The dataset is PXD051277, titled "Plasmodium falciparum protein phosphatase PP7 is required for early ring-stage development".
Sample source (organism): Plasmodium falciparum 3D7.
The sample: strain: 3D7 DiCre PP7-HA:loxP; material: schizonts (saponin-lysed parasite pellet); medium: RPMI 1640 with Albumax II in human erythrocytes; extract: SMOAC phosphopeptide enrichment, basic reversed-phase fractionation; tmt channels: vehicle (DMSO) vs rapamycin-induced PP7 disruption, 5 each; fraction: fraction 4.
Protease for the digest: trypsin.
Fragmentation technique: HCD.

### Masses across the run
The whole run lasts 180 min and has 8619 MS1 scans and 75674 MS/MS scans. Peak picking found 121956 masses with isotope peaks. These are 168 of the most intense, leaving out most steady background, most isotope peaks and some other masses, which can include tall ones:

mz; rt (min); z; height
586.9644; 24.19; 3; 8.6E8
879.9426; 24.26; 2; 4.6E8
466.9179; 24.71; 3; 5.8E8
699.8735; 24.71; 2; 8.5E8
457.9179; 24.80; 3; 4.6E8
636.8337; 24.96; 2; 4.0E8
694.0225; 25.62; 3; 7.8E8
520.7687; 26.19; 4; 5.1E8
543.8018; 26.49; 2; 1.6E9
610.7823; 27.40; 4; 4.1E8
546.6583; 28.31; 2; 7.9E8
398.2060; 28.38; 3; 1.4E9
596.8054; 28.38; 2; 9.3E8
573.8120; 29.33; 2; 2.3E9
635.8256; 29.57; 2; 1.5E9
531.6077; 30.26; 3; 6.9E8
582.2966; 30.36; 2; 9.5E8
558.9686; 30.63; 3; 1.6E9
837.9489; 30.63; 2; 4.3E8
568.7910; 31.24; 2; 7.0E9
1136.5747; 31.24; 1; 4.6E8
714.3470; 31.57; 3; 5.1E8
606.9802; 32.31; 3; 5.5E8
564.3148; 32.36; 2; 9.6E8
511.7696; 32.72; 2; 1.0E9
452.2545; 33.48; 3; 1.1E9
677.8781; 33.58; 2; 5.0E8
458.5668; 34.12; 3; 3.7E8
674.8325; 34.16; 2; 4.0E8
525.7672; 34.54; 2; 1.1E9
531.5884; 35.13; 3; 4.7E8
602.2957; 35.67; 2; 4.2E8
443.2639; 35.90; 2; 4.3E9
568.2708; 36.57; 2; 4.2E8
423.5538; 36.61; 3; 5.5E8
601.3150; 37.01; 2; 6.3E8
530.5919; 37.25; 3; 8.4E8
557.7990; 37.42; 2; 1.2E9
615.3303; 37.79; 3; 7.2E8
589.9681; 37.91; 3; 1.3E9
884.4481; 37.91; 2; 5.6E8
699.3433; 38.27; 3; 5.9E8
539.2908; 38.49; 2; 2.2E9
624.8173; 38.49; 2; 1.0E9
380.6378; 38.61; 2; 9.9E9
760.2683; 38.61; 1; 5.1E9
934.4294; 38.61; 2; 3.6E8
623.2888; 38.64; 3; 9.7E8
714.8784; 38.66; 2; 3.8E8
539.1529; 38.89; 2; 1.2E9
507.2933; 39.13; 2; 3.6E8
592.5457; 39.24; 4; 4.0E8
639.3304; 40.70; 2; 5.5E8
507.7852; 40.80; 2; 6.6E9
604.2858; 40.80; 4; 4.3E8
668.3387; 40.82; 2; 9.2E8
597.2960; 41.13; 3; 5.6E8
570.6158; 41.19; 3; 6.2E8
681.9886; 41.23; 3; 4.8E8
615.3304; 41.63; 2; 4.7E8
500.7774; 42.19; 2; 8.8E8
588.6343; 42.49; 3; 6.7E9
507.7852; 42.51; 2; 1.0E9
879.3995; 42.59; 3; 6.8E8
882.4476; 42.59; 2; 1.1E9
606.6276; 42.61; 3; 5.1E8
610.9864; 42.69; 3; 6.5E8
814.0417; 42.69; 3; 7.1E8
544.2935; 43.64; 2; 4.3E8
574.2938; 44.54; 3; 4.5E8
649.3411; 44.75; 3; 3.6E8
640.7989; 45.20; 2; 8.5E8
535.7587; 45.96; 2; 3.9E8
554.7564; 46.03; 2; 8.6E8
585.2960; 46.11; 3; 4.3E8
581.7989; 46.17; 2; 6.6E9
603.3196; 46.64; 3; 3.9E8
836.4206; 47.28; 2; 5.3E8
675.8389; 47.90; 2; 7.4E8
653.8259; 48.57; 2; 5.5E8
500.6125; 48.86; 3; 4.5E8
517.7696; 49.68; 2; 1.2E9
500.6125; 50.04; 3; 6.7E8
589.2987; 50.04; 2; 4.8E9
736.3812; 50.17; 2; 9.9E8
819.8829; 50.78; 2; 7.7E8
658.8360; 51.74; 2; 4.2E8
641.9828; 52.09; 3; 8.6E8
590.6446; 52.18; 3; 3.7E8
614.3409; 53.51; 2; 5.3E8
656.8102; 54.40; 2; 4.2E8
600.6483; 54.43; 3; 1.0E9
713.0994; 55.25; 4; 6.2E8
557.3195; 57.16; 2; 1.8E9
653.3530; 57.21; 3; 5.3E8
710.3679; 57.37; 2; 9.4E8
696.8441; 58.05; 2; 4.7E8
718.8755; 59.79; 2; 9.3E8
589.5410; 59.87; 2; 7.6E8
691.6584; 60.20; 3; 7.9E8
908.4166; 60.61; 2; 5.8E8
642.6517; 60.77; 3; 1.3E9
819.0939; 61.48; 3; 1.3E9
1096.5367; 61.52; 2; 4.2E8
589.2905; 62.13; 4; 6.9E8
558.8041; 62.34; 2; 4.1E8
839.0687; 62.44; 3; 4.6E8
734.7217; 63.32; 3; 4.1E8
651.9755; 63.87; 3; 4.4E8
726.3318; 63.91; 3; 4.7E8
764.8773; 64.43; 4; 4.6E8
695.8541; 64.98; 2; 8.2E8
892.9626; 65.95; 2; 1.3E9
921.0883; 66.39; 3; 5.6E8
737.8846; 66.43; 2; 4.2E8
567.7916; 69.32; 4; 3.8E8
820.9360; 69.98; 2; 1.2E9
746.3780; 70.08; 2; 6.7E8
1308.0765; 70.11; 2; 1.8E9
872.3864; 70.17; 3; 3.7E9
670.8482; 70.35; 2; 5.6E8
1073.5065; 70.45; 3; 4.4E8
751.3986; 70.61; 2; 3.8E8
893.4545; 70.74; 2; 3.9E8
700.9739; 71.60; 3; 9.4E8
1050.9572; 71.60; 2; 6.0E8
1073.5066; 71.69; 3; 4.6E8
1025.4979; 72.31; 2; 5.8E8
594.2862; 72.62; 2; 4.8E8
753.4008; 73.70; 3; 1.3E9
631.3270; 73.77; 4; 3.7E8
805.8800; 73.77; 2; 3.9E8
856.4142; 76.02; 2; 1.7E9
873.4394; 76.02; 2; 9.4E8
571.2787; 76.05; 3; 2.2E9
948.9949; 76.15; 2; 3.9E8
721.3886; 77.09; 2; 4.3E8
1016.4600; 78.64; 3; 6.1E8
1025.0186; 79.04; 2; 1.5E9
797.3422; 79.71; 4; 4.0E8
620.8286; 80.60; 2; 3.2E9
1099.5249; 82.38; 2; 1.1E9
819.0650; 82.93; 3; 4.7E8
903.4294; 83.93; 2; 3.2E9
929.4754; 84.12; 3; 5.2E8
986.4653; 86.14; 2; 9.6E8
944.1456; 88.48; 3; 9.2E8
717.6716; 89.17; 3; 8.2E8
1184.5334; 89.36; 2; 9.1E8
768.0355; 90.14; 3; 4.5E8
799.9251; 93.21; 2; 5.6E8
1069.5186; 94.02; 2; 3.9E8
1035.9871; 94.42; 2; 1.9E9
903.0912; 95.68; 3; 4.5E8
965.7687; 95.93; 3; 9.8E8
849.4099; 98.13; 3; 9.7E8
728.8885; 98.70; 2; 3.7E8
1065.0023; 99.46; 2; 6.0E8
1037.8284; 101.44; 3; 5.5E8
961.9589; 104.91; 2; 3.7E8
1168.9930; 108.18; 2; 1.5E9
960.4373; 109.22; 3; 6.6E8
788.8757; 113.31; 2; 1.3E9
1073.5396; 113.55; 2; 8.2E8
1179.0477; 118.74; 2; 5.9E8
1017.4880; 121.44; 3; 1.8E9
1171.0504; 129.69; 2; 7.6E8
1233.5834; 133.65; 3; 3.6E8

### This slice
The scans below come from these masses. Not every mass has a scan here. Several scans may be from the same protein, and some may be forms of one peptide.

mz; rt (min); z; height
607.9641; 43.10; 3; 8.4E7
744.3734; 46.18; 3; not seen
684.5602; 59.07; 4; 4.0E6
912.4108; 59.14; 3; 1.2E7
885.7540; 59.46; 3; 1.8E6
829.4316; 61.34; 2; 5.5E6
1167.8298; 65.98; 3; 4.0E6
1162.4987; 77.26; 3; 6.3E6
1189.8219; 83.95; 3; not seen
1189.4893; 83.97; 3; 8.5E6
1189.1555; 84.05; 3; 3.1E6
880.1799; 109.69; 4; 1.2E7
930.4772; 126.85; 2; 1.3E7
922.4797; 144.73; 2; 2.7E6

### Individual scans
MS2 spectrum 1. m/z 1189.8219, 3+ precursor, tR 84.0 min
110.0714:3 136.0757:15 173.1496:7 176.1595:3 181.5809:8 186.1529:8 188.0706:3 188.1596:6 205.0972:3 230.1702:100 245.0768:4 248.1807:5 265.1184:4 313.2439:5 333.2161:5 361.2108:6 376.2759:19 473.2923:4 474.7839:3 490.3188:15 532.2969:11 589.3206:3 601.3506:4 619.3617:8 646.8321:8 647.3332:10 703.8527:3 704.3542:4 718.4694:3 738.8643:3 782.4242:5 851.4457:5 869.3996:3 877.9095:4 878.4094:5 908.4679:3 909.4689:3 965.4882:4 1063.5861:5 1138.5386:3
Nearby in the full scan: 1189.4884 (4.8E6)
Match: (tmt)-MK(tmt)TEDNDNS(ph)YDEYEDDNS(ph)YENK(tmt) isolated at M+2
Reliability: low, 40%
Other candidates: (tmt)-MK(tmt)TEDNDNSY(ph)DEYEDDNS(ph)YENK(tmt) isolated at M+2 [very low, 30%]; (tmt)-MK(tmt)TEDNDNSYDEY(ph)EDDNS(ph)YENK(tmt) isolated at M+2 [very low, 30%]
From: Origin recognition complex subunit 2 (PF3D7_0705300, Q8IC17)
Explained peaks for the first candidate:
376.2759,y1
490.3188,y2
619.3617,y3
782.4242,y4
361.2108,b1
718.4694,b2
474.7839,b4^2
1063.5861,b5
532.2969,b5^2
589.3206,b6^2
646.8321,b7^2
703.8527,b8^2
473.2923,y2-NH3
601.3506,y3-H2O
851.4457,y5-H3PO4
965.4882,y6-H3PO4
333.2161,a1
136.0757,imm. Y
230.1702,cleaved tag
647.3332,b7^2 iso1
704.3542,b8^2 iso1

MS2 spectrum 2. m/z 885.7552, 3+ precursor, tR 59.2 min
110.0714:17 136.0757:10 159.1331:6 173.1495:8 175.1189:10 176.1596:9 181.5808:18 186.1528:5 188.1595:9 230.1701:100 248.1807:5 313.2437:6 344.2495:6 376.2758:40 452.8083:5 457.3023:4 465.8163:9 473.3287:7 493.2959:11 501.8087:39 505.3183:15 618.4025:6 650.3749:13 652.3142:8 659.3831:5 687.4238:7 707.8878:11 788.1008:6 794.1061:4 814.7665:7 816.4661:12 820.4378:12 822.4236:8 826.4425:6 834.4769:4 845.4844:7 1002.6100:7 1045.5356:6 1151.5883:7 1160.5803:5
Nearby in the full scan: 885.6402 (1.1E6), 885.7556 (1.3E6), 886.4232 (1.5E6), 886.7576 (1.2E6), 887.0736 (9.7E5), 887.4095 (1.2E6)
Match: (tmt)-RK(tmt)GSDIS(ph)DDNDES(ph)IEK(tmt)
Reliability: high, 99%
From: Mediator of RNA polymerase II transcription subunit 10, putative (PF3D7_0707600, Q8IC13)
Explained peaks:
376.2758,y1
505.3183,y2
618.4025,y3
1002.6100,b5
501.8087,b5^2
687.4238,y4-H3PO4
816.4661,y5-H3PO4
1045.5356,y7-H3PO4
493.2959,b5-NH3^2
650.3749,b8-H3PO4^2
707.8878,b9-H3PO4^2
822.4236,b11-H3PO4^2
230.1701,cleaved tag

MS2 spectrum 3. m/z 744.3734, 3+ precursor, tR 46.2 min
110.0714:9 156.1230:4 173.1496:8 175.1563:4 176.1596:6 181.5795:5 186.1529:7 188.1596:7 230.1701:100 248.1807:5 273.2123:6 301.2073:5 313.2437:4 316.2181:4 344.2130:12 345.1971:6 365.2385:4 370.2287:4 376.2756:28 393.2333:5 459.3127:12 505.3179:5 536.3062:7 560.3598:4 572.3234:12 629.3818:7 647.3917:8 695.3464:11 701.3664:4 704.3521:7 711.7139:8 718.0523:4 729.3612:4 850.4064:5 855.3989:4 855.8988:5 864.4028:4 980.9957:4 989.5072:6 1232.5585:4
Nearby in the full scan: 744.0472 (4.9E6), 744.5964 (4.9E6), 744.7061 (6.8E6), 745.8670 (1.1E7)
Match: (tmt)-NIDEK(tmt)NS(ph)EEEEK(tmt)
Reliability: fairly high, 90%
From: Origin recognition complex subunit 2 (PF3D7_0705300, Q8IC17)
Explained peaks:
376.2756,y1
505.3179,y2
344.2130,b1
572.3234,b3
701.3664,b4
316.2181,a1
711.7139,p-H3PO4^3
230.1701,cleaved tag

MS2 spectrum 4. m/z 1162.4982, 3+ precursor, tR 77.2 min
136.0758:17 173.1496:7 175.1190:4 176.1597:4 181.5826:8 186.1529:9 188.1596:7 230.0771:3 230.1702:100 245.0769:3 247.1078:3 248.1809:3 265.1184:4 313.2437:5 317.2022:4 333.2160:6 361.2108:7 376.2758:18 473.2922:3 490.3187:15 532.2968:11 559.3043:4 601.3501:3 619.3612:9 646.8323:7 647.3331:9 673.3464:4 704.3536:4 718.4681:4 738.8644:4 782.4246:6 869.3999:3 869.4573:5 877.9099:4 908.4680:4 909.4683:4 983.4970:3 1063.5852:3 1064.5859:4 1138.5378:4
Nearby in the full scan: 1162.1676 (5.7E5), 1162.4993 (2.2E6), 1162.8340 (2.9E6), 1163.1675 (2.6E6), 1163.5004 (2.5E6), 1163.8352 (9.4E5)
Match: (tmt)-MK(tmt)TEDNDNS(ph)YDEYEDDNSYENK(tmt)
Reliability: very low, 30%
Other candidates: (tmt)-MK(tmt)TEDNDNSY(ph)DEYEDDNSYENK(tmt) [very low, 30%]; (tmt)-MK(tmt)TEDNDNSYDEY(ph)EDDNSYENK(tmt) [very low, 25%]
From: Origin recognition complex subunit 2 (PF3D7_0705300, Q8IC17)
Explained peaks for the first candidate:
376.2758,y1
490.3187,y2
619.3612,y3
782.4246,y4
869.4573,y5
983.4970,y6
361.2108,b1
718.4681,b2
1063.5852,b5
532.2968,b5^2
646.8323,b7^2
473.2922,y2-NH3
601.3501,y3-H2O
333.2160,a1
136.0758,imm. Y
230.1702,cleaved tag
647.3331,b7^2 iso1
1064.5859,b5 iso1

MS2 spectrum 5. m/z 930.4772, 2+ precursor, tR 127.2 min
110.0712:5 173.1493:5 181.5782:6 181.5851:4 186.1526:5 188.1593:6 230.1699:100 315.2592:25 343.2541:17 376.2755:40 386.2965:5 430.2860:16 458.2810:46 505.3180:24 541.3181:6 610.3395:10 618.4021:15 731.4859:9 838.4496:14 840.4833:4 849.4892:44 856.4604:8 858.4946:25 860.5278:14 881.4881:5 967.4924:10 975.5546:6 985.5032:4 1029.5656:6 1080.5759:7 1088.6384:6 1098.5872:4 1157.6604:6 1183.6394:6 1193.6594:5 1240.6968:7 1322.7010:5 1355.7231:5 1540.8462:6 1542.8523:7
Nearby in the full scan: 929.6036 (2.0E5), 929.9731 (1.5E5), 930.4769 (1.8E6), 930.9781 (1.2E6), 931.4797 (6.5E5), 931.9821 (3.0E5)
Match: (tmt)-IDM(ox)S(ph)LDELIEK(tmt)
Reliability: high, 99%
From: RNA-binding protein, putative (PF3D7_0929200, C0H570)
Explained peaks:
376.2755,y1
505.3180,y2
618.4021,y3
731.4859,y4
860.5278,y5
975.5546,y6
1088.6384,y7
343.2541,b1
458.2810,b2
1157.6604,y8-H3PO4
541.3181,b3-CH4SO
315.2592,a1
430.2860,a2
881.4881,p-H3PO4^2
230.1699,cleaved tag

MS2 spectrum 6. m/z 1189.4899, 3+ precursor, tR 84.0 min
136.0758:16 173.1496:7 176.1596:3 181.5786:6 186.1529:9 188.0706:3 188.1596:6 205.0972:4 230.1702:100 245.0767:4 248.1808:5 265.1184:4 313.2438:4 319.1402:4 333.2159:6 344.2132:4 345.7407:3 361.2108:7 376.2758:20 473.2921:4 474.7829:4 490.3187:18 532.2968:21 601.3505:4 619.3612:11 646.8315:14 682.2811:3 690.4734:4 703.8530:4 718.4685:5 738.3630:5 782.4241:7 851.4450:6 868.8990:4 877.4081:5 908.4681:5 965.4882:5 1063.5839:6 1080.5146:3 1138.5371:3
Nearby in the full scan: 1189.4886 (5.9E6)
Match: (tmt)-MK(tmt)TEDNDNS(ph)YDEYEDDNS(ph)YENK(tmt) isolated at M+1
Reliability: high, 98%
From: Origin recognition complex subunit 2 (PF3D7_0705300, Q8IC17)
Explained peaks:
376.2758,y1
490.3187,y2
619.3612,y3
782.4241,y4
361.2108,b1
718.4685,b2
474.7829,b4^2
1063.5839,b5
532.2968,b5^2
646.8315,b7^2
703.8530,b8^2
473.2921,y2-NH3
601.3505,y3-H2O
851.4450,y5-H3PO4
965.4882,y6-H3PO4
1080.5146,y7-H3PO4
738.3630,b9-H3PO4^2
877.4081,b11-H3PO4^2
333.2159,a1
690.4734,a2
245.0767,internal ED
136.0758,imm. Y
230.1702,cleaved tag

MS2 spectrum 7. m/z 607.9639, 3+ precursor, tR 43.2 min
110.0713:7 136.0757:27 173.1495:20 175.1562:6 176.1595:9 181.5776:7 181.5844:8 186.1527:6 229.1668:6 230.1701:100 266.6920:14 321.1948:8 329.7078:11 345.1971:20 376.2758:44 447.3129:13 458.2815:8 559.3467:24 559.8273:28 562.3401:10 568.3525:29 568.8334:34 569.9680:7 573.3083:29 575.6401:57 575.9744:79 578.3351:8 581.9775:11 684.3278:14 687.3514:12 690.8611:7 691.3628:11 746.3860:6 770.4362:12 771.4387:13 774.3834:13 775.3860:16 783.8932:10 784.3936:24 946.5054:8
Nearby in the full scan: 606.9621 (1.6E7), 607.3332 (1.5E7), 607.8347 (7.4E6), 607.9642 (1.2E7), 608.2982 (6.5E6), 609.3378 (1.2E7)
Match: (tmt)-DLDNSY(ph)ASDRK(tmt)
Reliability: low, 50%
Other candidates: (tmt)-DLDNSYAS(ph)DRK(tmt) [low, 50%]
From: Mediator of RNA polymerase II transcription subunit 10, putative (PF3D7_0707600, Q8IC13)
Explained peaks for the first candidate:
376.2758,y1
266.6920,y2^2
345.1971,b1
458.2815,b2
573.3083,b3
687.3514,b4
774.3834,b5
746.3860,a5
136.0757,imm. Y
230.1701,cleaved tag

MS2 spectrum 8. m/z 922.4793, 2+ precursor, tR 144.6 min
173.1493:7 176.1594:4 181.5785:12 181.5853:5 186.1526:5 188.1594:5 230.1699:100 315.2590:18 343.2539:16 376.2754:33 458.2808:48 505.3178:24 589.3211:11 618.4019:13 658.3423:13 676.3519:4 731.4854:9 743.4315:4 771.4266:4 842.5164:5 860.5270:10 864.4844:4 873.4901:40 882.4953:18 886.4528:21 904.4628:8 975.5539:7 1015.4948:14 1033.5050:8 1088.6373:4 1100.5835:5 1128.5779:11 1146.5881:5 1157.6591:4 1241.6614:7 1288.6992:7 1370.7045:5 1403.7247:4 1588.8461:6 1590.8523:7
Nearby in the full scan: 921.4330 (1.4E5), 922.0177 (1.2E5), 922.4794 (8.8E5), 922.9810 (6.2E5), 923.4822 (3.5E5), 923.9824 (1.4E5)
Relative to scan 5, the neutral mass is about 16.00 Da lighter. Recurring here: that scan's b2, y1, y2, y3, y4, y5, y6 and y7.
Match: (tmt)-IDMS(ph)LDELIEK(tmt)
Reliability: high, 99%
From: RNA-binding protein, putative (PF3D7_0929200, C0H570)
Explained peaks:
376.2754,y1
505.3178,y2
618.4019,y3
731.4854,y4
860.5270,y5
975.5539,y6
1088.6373,y7
343.2539,b1
458.2808,b2
589.3211,b3
842.5164,y5-H2O
1157.6591,y8-H3PO4
1288.6992,y9-H3PO4
1403.7247,y10-H3PO4
658.3423,b4-H3PO4
771.4266,b5-H3PO4
886.4528,b6-H3PO4
1015.4948,b7-H3PO4
1128.5779,b8-H3PO4
1241.6614,b9-H3PO4
1370.7045,b10-H3PO4
315.2590,a1
873.4901,p-H3PO4^2
230.1699,cleaved tag

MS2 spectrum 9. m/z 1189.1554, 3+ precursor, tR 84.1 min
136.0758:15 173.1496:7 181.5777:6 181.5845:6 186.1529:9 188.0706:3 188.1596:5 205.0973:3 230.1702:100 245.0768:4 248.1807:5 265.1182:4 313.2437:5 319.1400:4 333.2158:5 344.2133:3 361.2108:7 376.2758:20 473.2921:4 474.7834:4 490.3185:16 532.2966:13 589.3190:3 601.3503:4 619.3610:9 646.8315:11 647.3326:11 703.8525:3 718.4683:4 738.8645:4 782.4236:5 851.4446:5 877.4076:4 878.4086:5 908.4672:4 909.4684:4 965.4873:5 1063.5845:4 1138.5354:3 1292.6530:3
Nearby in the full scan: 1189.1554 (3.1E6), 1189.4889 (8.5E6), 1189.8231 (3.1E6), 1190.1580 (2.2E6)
Match: (tmt)-MK(tmt)TEDNDNS(ph)YDEYEDDNS(ph)YENK(tmt)
Reliability: fairly high, 90%
Other candidates: (tmt)-MK(tmt)TEDNDNSY(ph)DEYEDDNS(ph)YENK(tmt) [very low, 5%]; (tmt)-MK(tmt)TEDNDNSYDEY(ph)EDDNS(ph)YENK(tmt) [very low, 5%]
From: Origin recognition complex subunit 2 (PF3D7_0705300, Q8IC17)
Explained peaks for the first candidate:
376.2758,y1
490.3185,y2
619.3610,y3
782.4236,y4
361.2108,b1
718.4683,b2
474.7834,b4^2
1063.5845,b5
532.2966,b5^2
589.3190,b6^2
1292.6530,b7
646.8315,b7^2
703.8525,b8^2
473.2921,y2-NH3
601.3503,y3-H2O
851.4446,y5-H3PO4
965.4873,y6-H3PO4
877.4076,b11-H3PO4^2
333.2158,a1
245.0768,internal ED
136.0758,imm. Y
230.1702,cleaved tag
647.3326,b7^2 iso1

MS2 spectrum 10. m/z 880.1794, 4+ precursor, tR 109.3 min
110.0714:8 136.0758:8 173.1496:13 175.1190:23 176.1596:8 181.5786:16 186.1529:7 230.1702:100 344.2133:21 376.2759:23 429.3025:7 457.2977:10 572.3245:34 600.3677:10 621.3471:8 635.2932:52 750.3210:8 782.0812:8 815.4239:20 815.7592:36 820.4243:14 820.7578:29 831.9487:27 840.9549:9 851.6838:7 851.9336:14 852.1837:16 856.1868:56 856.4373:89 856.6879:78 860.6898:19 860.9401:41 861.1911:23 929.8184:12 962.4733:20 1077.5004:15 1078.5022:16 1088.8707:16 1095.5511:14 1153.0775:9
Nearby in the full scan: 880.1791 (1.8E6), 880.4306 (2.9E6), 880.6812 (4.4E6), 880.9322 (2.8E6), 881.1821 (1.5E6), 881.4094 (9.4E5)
Match: (tmt)-NIDEK(tmt)NS(ph)EEEEK(tmt)LDDIVDAC(cam)TQR
Reliability: fairly high, 90%
From: Origin recognition complex subunit 2 (PF3D7_0705300, Q8IC17)
Explained peaks:
175.1190,y1
635.2932,y5
750.3210,y6
962.4733,y8
1077.5004,y9
344.2133,b1
457.2977,b2
572.3245,b3
621.3471,b7-H3PO4^2
429.3025,a2
230.1702,cleaved tag
1078.5022,y9 iso1

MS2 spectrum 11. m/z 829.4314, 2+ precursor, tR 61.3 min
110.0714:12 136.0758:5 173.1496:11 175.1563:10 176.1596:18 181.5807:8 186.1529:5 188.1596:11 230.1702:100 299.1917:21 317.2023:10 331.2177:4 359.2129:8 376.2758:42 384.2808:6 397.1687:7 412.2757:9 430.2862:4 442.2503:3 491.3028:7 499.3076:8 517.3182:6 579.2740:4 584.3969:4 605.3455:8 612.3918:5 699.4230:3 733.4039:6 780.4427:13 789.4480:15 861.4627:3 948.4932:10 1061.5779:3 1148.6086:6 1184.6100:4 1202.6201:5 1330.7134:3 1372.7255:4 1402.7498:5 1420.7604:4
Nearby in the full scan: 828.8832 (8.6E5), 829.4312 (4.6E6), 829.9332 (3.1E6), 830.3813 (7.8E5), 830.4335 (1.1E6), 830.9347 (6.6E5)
Match: (tmt)-S(ph)ISLSQQNDK(tmt)
Reliability: fairly high, 95%
From: Uncharacterized protein (PF3D7_1456300, Q8IKR6)
Explained peaks:
376.2758,y1
491.3028,y2
605.3455,y3
733.4039,y4
861.4627,y5
948.4932,y6
1061.5779,y7
1148.6086,y8
397.1687,b1
412.2757,b2-H3PO4
499.3076,b3-H3PO4
579.2740,b3-H2O
612.3918,b4-H3PO4
699.4230,b5-H3PO4
1184.6100,b9-H3PO4
780.4427,p-H3PO4^2
230.1702,cleaved tag

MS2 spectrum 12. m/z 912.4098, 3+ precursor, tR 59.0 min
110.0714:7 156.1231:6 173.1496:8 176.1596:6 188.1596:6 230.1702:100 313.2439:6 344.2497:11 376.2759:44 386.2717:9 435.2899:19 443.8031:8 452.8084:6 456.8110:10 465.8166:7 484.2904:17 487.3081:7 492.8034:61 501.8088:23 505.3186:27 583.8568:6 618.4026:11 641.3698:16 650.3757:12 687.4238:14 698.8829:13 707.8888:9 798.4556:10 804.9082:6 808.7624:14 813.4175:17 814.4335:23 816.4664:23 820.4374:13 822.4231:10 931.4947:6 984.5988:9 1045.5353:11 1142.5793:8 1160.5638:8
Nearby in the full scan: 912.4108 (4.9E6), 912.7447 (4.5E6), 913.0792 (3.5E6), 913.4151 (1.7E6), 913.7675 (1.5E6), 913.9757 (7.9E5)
Against scan 2, the neutral mass is about 79.96 Da heavier. Shared peaks include scan 2's y1, y2 and y3.
Match: (tmt)-RK(tmt)GS(ph)DIS(ph)DDNDES(ph)IEK(tmt)
Reliability: fairly high, 95%
From: Mediator of RNA polymerase II transcription subunit 10, putative (PF3D7_0707600, Q8IC13)
Explained peaks:
376.2759,y1
505.3186,y2
618.4026,y3
386.2717,b1
487.3081,y2-H2O
687.4238,y4-H3PO4
816.4664,y5-H3PO4
931.4947,y6-H3PO4
1045.5353,y7-H3PO4
1160.5638,y8-H3PO4
435.2899,b4-H3PO4^2
984.5988,b5-H3PO4
492.8034,b5-H3PO4^2
804.9082,b10-H3PO4^2
230.1702,cleaved tag

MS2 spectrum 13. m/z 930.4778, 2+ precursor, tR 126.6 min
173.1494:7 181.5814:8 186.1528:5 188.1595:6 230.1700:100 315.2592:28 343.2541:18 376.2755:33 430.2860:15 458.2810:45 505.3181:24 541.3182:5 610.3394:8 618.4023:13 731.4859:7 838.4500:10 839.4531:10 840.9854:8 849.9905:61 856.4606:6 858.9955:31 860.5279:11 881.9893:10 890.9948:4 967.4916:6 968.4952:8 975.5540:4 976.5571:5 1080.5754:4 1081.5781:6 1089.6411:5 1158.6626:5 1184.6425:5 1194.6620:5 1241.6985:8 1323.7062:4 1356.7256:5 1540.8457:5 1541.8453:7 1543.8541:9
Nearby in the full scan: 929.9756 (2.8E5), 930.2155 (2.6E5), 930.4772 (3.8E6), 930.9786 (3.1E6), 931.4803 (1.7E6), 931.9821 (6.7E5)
The same precursor as scan 5. Shared peaks include scan 5's b1, b2, y1, y2, y3, y4, y5 and y6.
Match: (tmt)-IDM(ox)S(ph)LDELIEK(tmt)
Reliability: high, 99%
From: RNA-binding protein, putative (PF3D7_0929200, C0H570)
Explained peaks:
376.2755,y1
505.3181,y2
618.4023,y3
731.4859,y4
860.5279,y5
975.5540,y6
343.2541,b1
458.2810,b2
541.3182,b3-CH4SO
315.2592,a1
430.2860,a2
230.1700,cleaved tag
976.5571,y6 iso1

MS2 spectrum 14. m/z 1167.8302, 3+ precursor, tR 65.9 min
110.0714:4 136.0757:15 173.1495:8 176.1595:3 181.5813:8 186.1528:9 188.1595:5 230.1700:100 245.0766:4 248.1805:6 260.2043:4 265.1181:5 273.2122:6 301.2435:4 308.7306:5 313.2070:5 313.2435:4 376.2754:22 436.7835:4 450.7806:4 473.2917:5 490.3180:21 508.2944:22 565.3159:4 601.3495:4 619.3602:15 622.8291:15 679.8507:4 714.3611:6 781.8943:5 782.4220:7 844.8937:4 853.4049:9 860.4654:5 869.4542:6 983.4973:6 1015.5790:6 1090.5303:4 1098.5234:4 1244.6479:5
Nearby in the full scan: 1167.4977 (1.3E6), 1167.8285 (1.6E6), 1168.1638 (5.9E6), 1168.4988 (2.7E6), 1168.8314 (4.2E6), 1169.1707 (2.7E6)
Match: (tmt)-M(ox)K(tmt)TEDNDNS(ph)YDEYEDDNSYENK(tmt)
Reliability: very low, 35%
Other candidates: (tmt)-M(ox)K(tmt)TEDNDNSY(ph)DEYEDDNSYENK(tmt) [very low, 20%]; (tmt)-M(ox)K(tmt)TEDNDNSYDEY(ph)EDDNSYENK(tmt) [very low, 20%]; (tmt)-M(ox)K(tmt)T(ph)EDNDNSYDEYEDDNSYENK(tmt) [very low, 15%]
From: Origin recognition complex subunit 2 (PF3D7_0705300, Q8IC17)
Explained peaks for the first candidate:
376.2754,y1
490.3180,y2
619.3602,y3
782.4220,y4
869.4542,y5
983.4973,y6
1098.5234,y7
473.2917,y2-NH3
601.3495,y3-H2O
1015.5790,b5-CH4SO
1244.6479,b7-CH4SO
136.0757,imm. Y
230.1700,cleaved tag

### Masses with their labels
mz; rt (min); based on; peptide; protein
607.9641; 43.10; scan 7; (tmt)-DLDNSY(ph)ASDRK(tmt) (site uncertain); Mediator of RNA polymerase II transcription subunit 10, putative (Q8IC13)
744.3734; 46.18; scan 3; (tmt)-NIDEK(tmt)NS(ph)EEEEK(tmt); Origin recognition complex subunit 2 (Q8IC17)
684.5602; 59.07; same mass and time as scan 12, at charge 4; (tmt)-RK(tmt)GS(ph)DIS(ph)DDNDES(ph)IEK(tmt); Mediator of RNA polymerase II transcription subunit 10, putative (Q8IC13)
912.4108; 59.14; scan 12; (tmt)-RK(tmt)GS(ph)DIS(ph)DDNDES(ph)IEK(tmt); Mediator of RNA polymerase II transcription subunit 10, putative (Q8IC13)
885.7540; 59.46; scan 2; (tmt)-RK(tmt)GSDIS(ph)DDNDES(ph)IEK(tmt); Mediator of RNA polymerase II transcription subunit 10, putative (Q8IC13)
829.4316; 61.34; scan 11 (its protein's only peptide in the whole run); (tmt)-S(ph)ISLSQQNDK(tmt); Uncharacterized protein (Q8IKR6) (rests on one peptide)
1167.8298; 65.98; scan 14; (tmt)-M(ox)K(tmt)TEDNDNS(ph)YDEYEDDNSYENK(tmt) (site uncertain); Origin recognition complex subunit 2 (Q8IC17)
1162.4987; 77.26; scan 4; (tmt)-MK(tmt)TEDNDNS(ph)YDEYEDDNSYENK(tmt) (site uncertain); Origin recognition complex subunit 2 (Q8IC17)
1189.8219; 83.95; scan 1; (tmt)-MK(tmt)TEDNDNS(ph)YDEYEDDNS(ph)YENK(tmt) isolated at M+2 (site uncertain); Origin recognition complex subunit 2 (Q8IC17)
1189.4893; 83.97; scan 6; (tmt)-MK(tmt)TEDNDNS(ph)YDEYEDDNS(ph)YENK(tmt) isolated at M+1; Origin recognition complex subunit 2 (Q8IC17)
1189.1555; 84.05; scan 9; (tmt)-MK(tmt)TEDNDNS(ph)YDEYEDDNS(ph)YENK(tmt) (site uncertain); Origin recognition complex subunit 2 (Q8IC17)
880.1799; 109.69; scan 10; (tmt)-NIDEK(tmt)NS(ph)EEEEK(tmt)LDDIVDAC(cam)TQR; Origin recognition complex subunit 2 (Q8IC17)
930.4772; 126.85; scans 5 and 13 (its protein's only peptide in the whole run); (tmt)-IDM(ox)S(ph)LDELIEK(tmt); RNA-binding protein, putative (C0H570) (rests on one peptide)
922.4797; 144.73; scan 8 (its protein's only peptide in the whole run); (tmt)-IDMS(ph)LDELIEK(tmt); RNA-binding protein, putative (C0H570) (rests on one peptide)

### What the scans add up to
- Scans 1, 3, 4, 6, 9, 10 and 14: 3 peptides of Origin recognition complex subunit 2 (PF3D7_0705300, Q8IC17). These scans cover residues 338-359 and 454-476 of its 825 residues.
- Scans 2, 7 and 12: 2 peptides of Mediator of RNA polymerase II transcription subunit 10, putative (PF3D7_0707600, Q8IC13). These scans cover residues 35-50 and 53-63 of its 244 residues.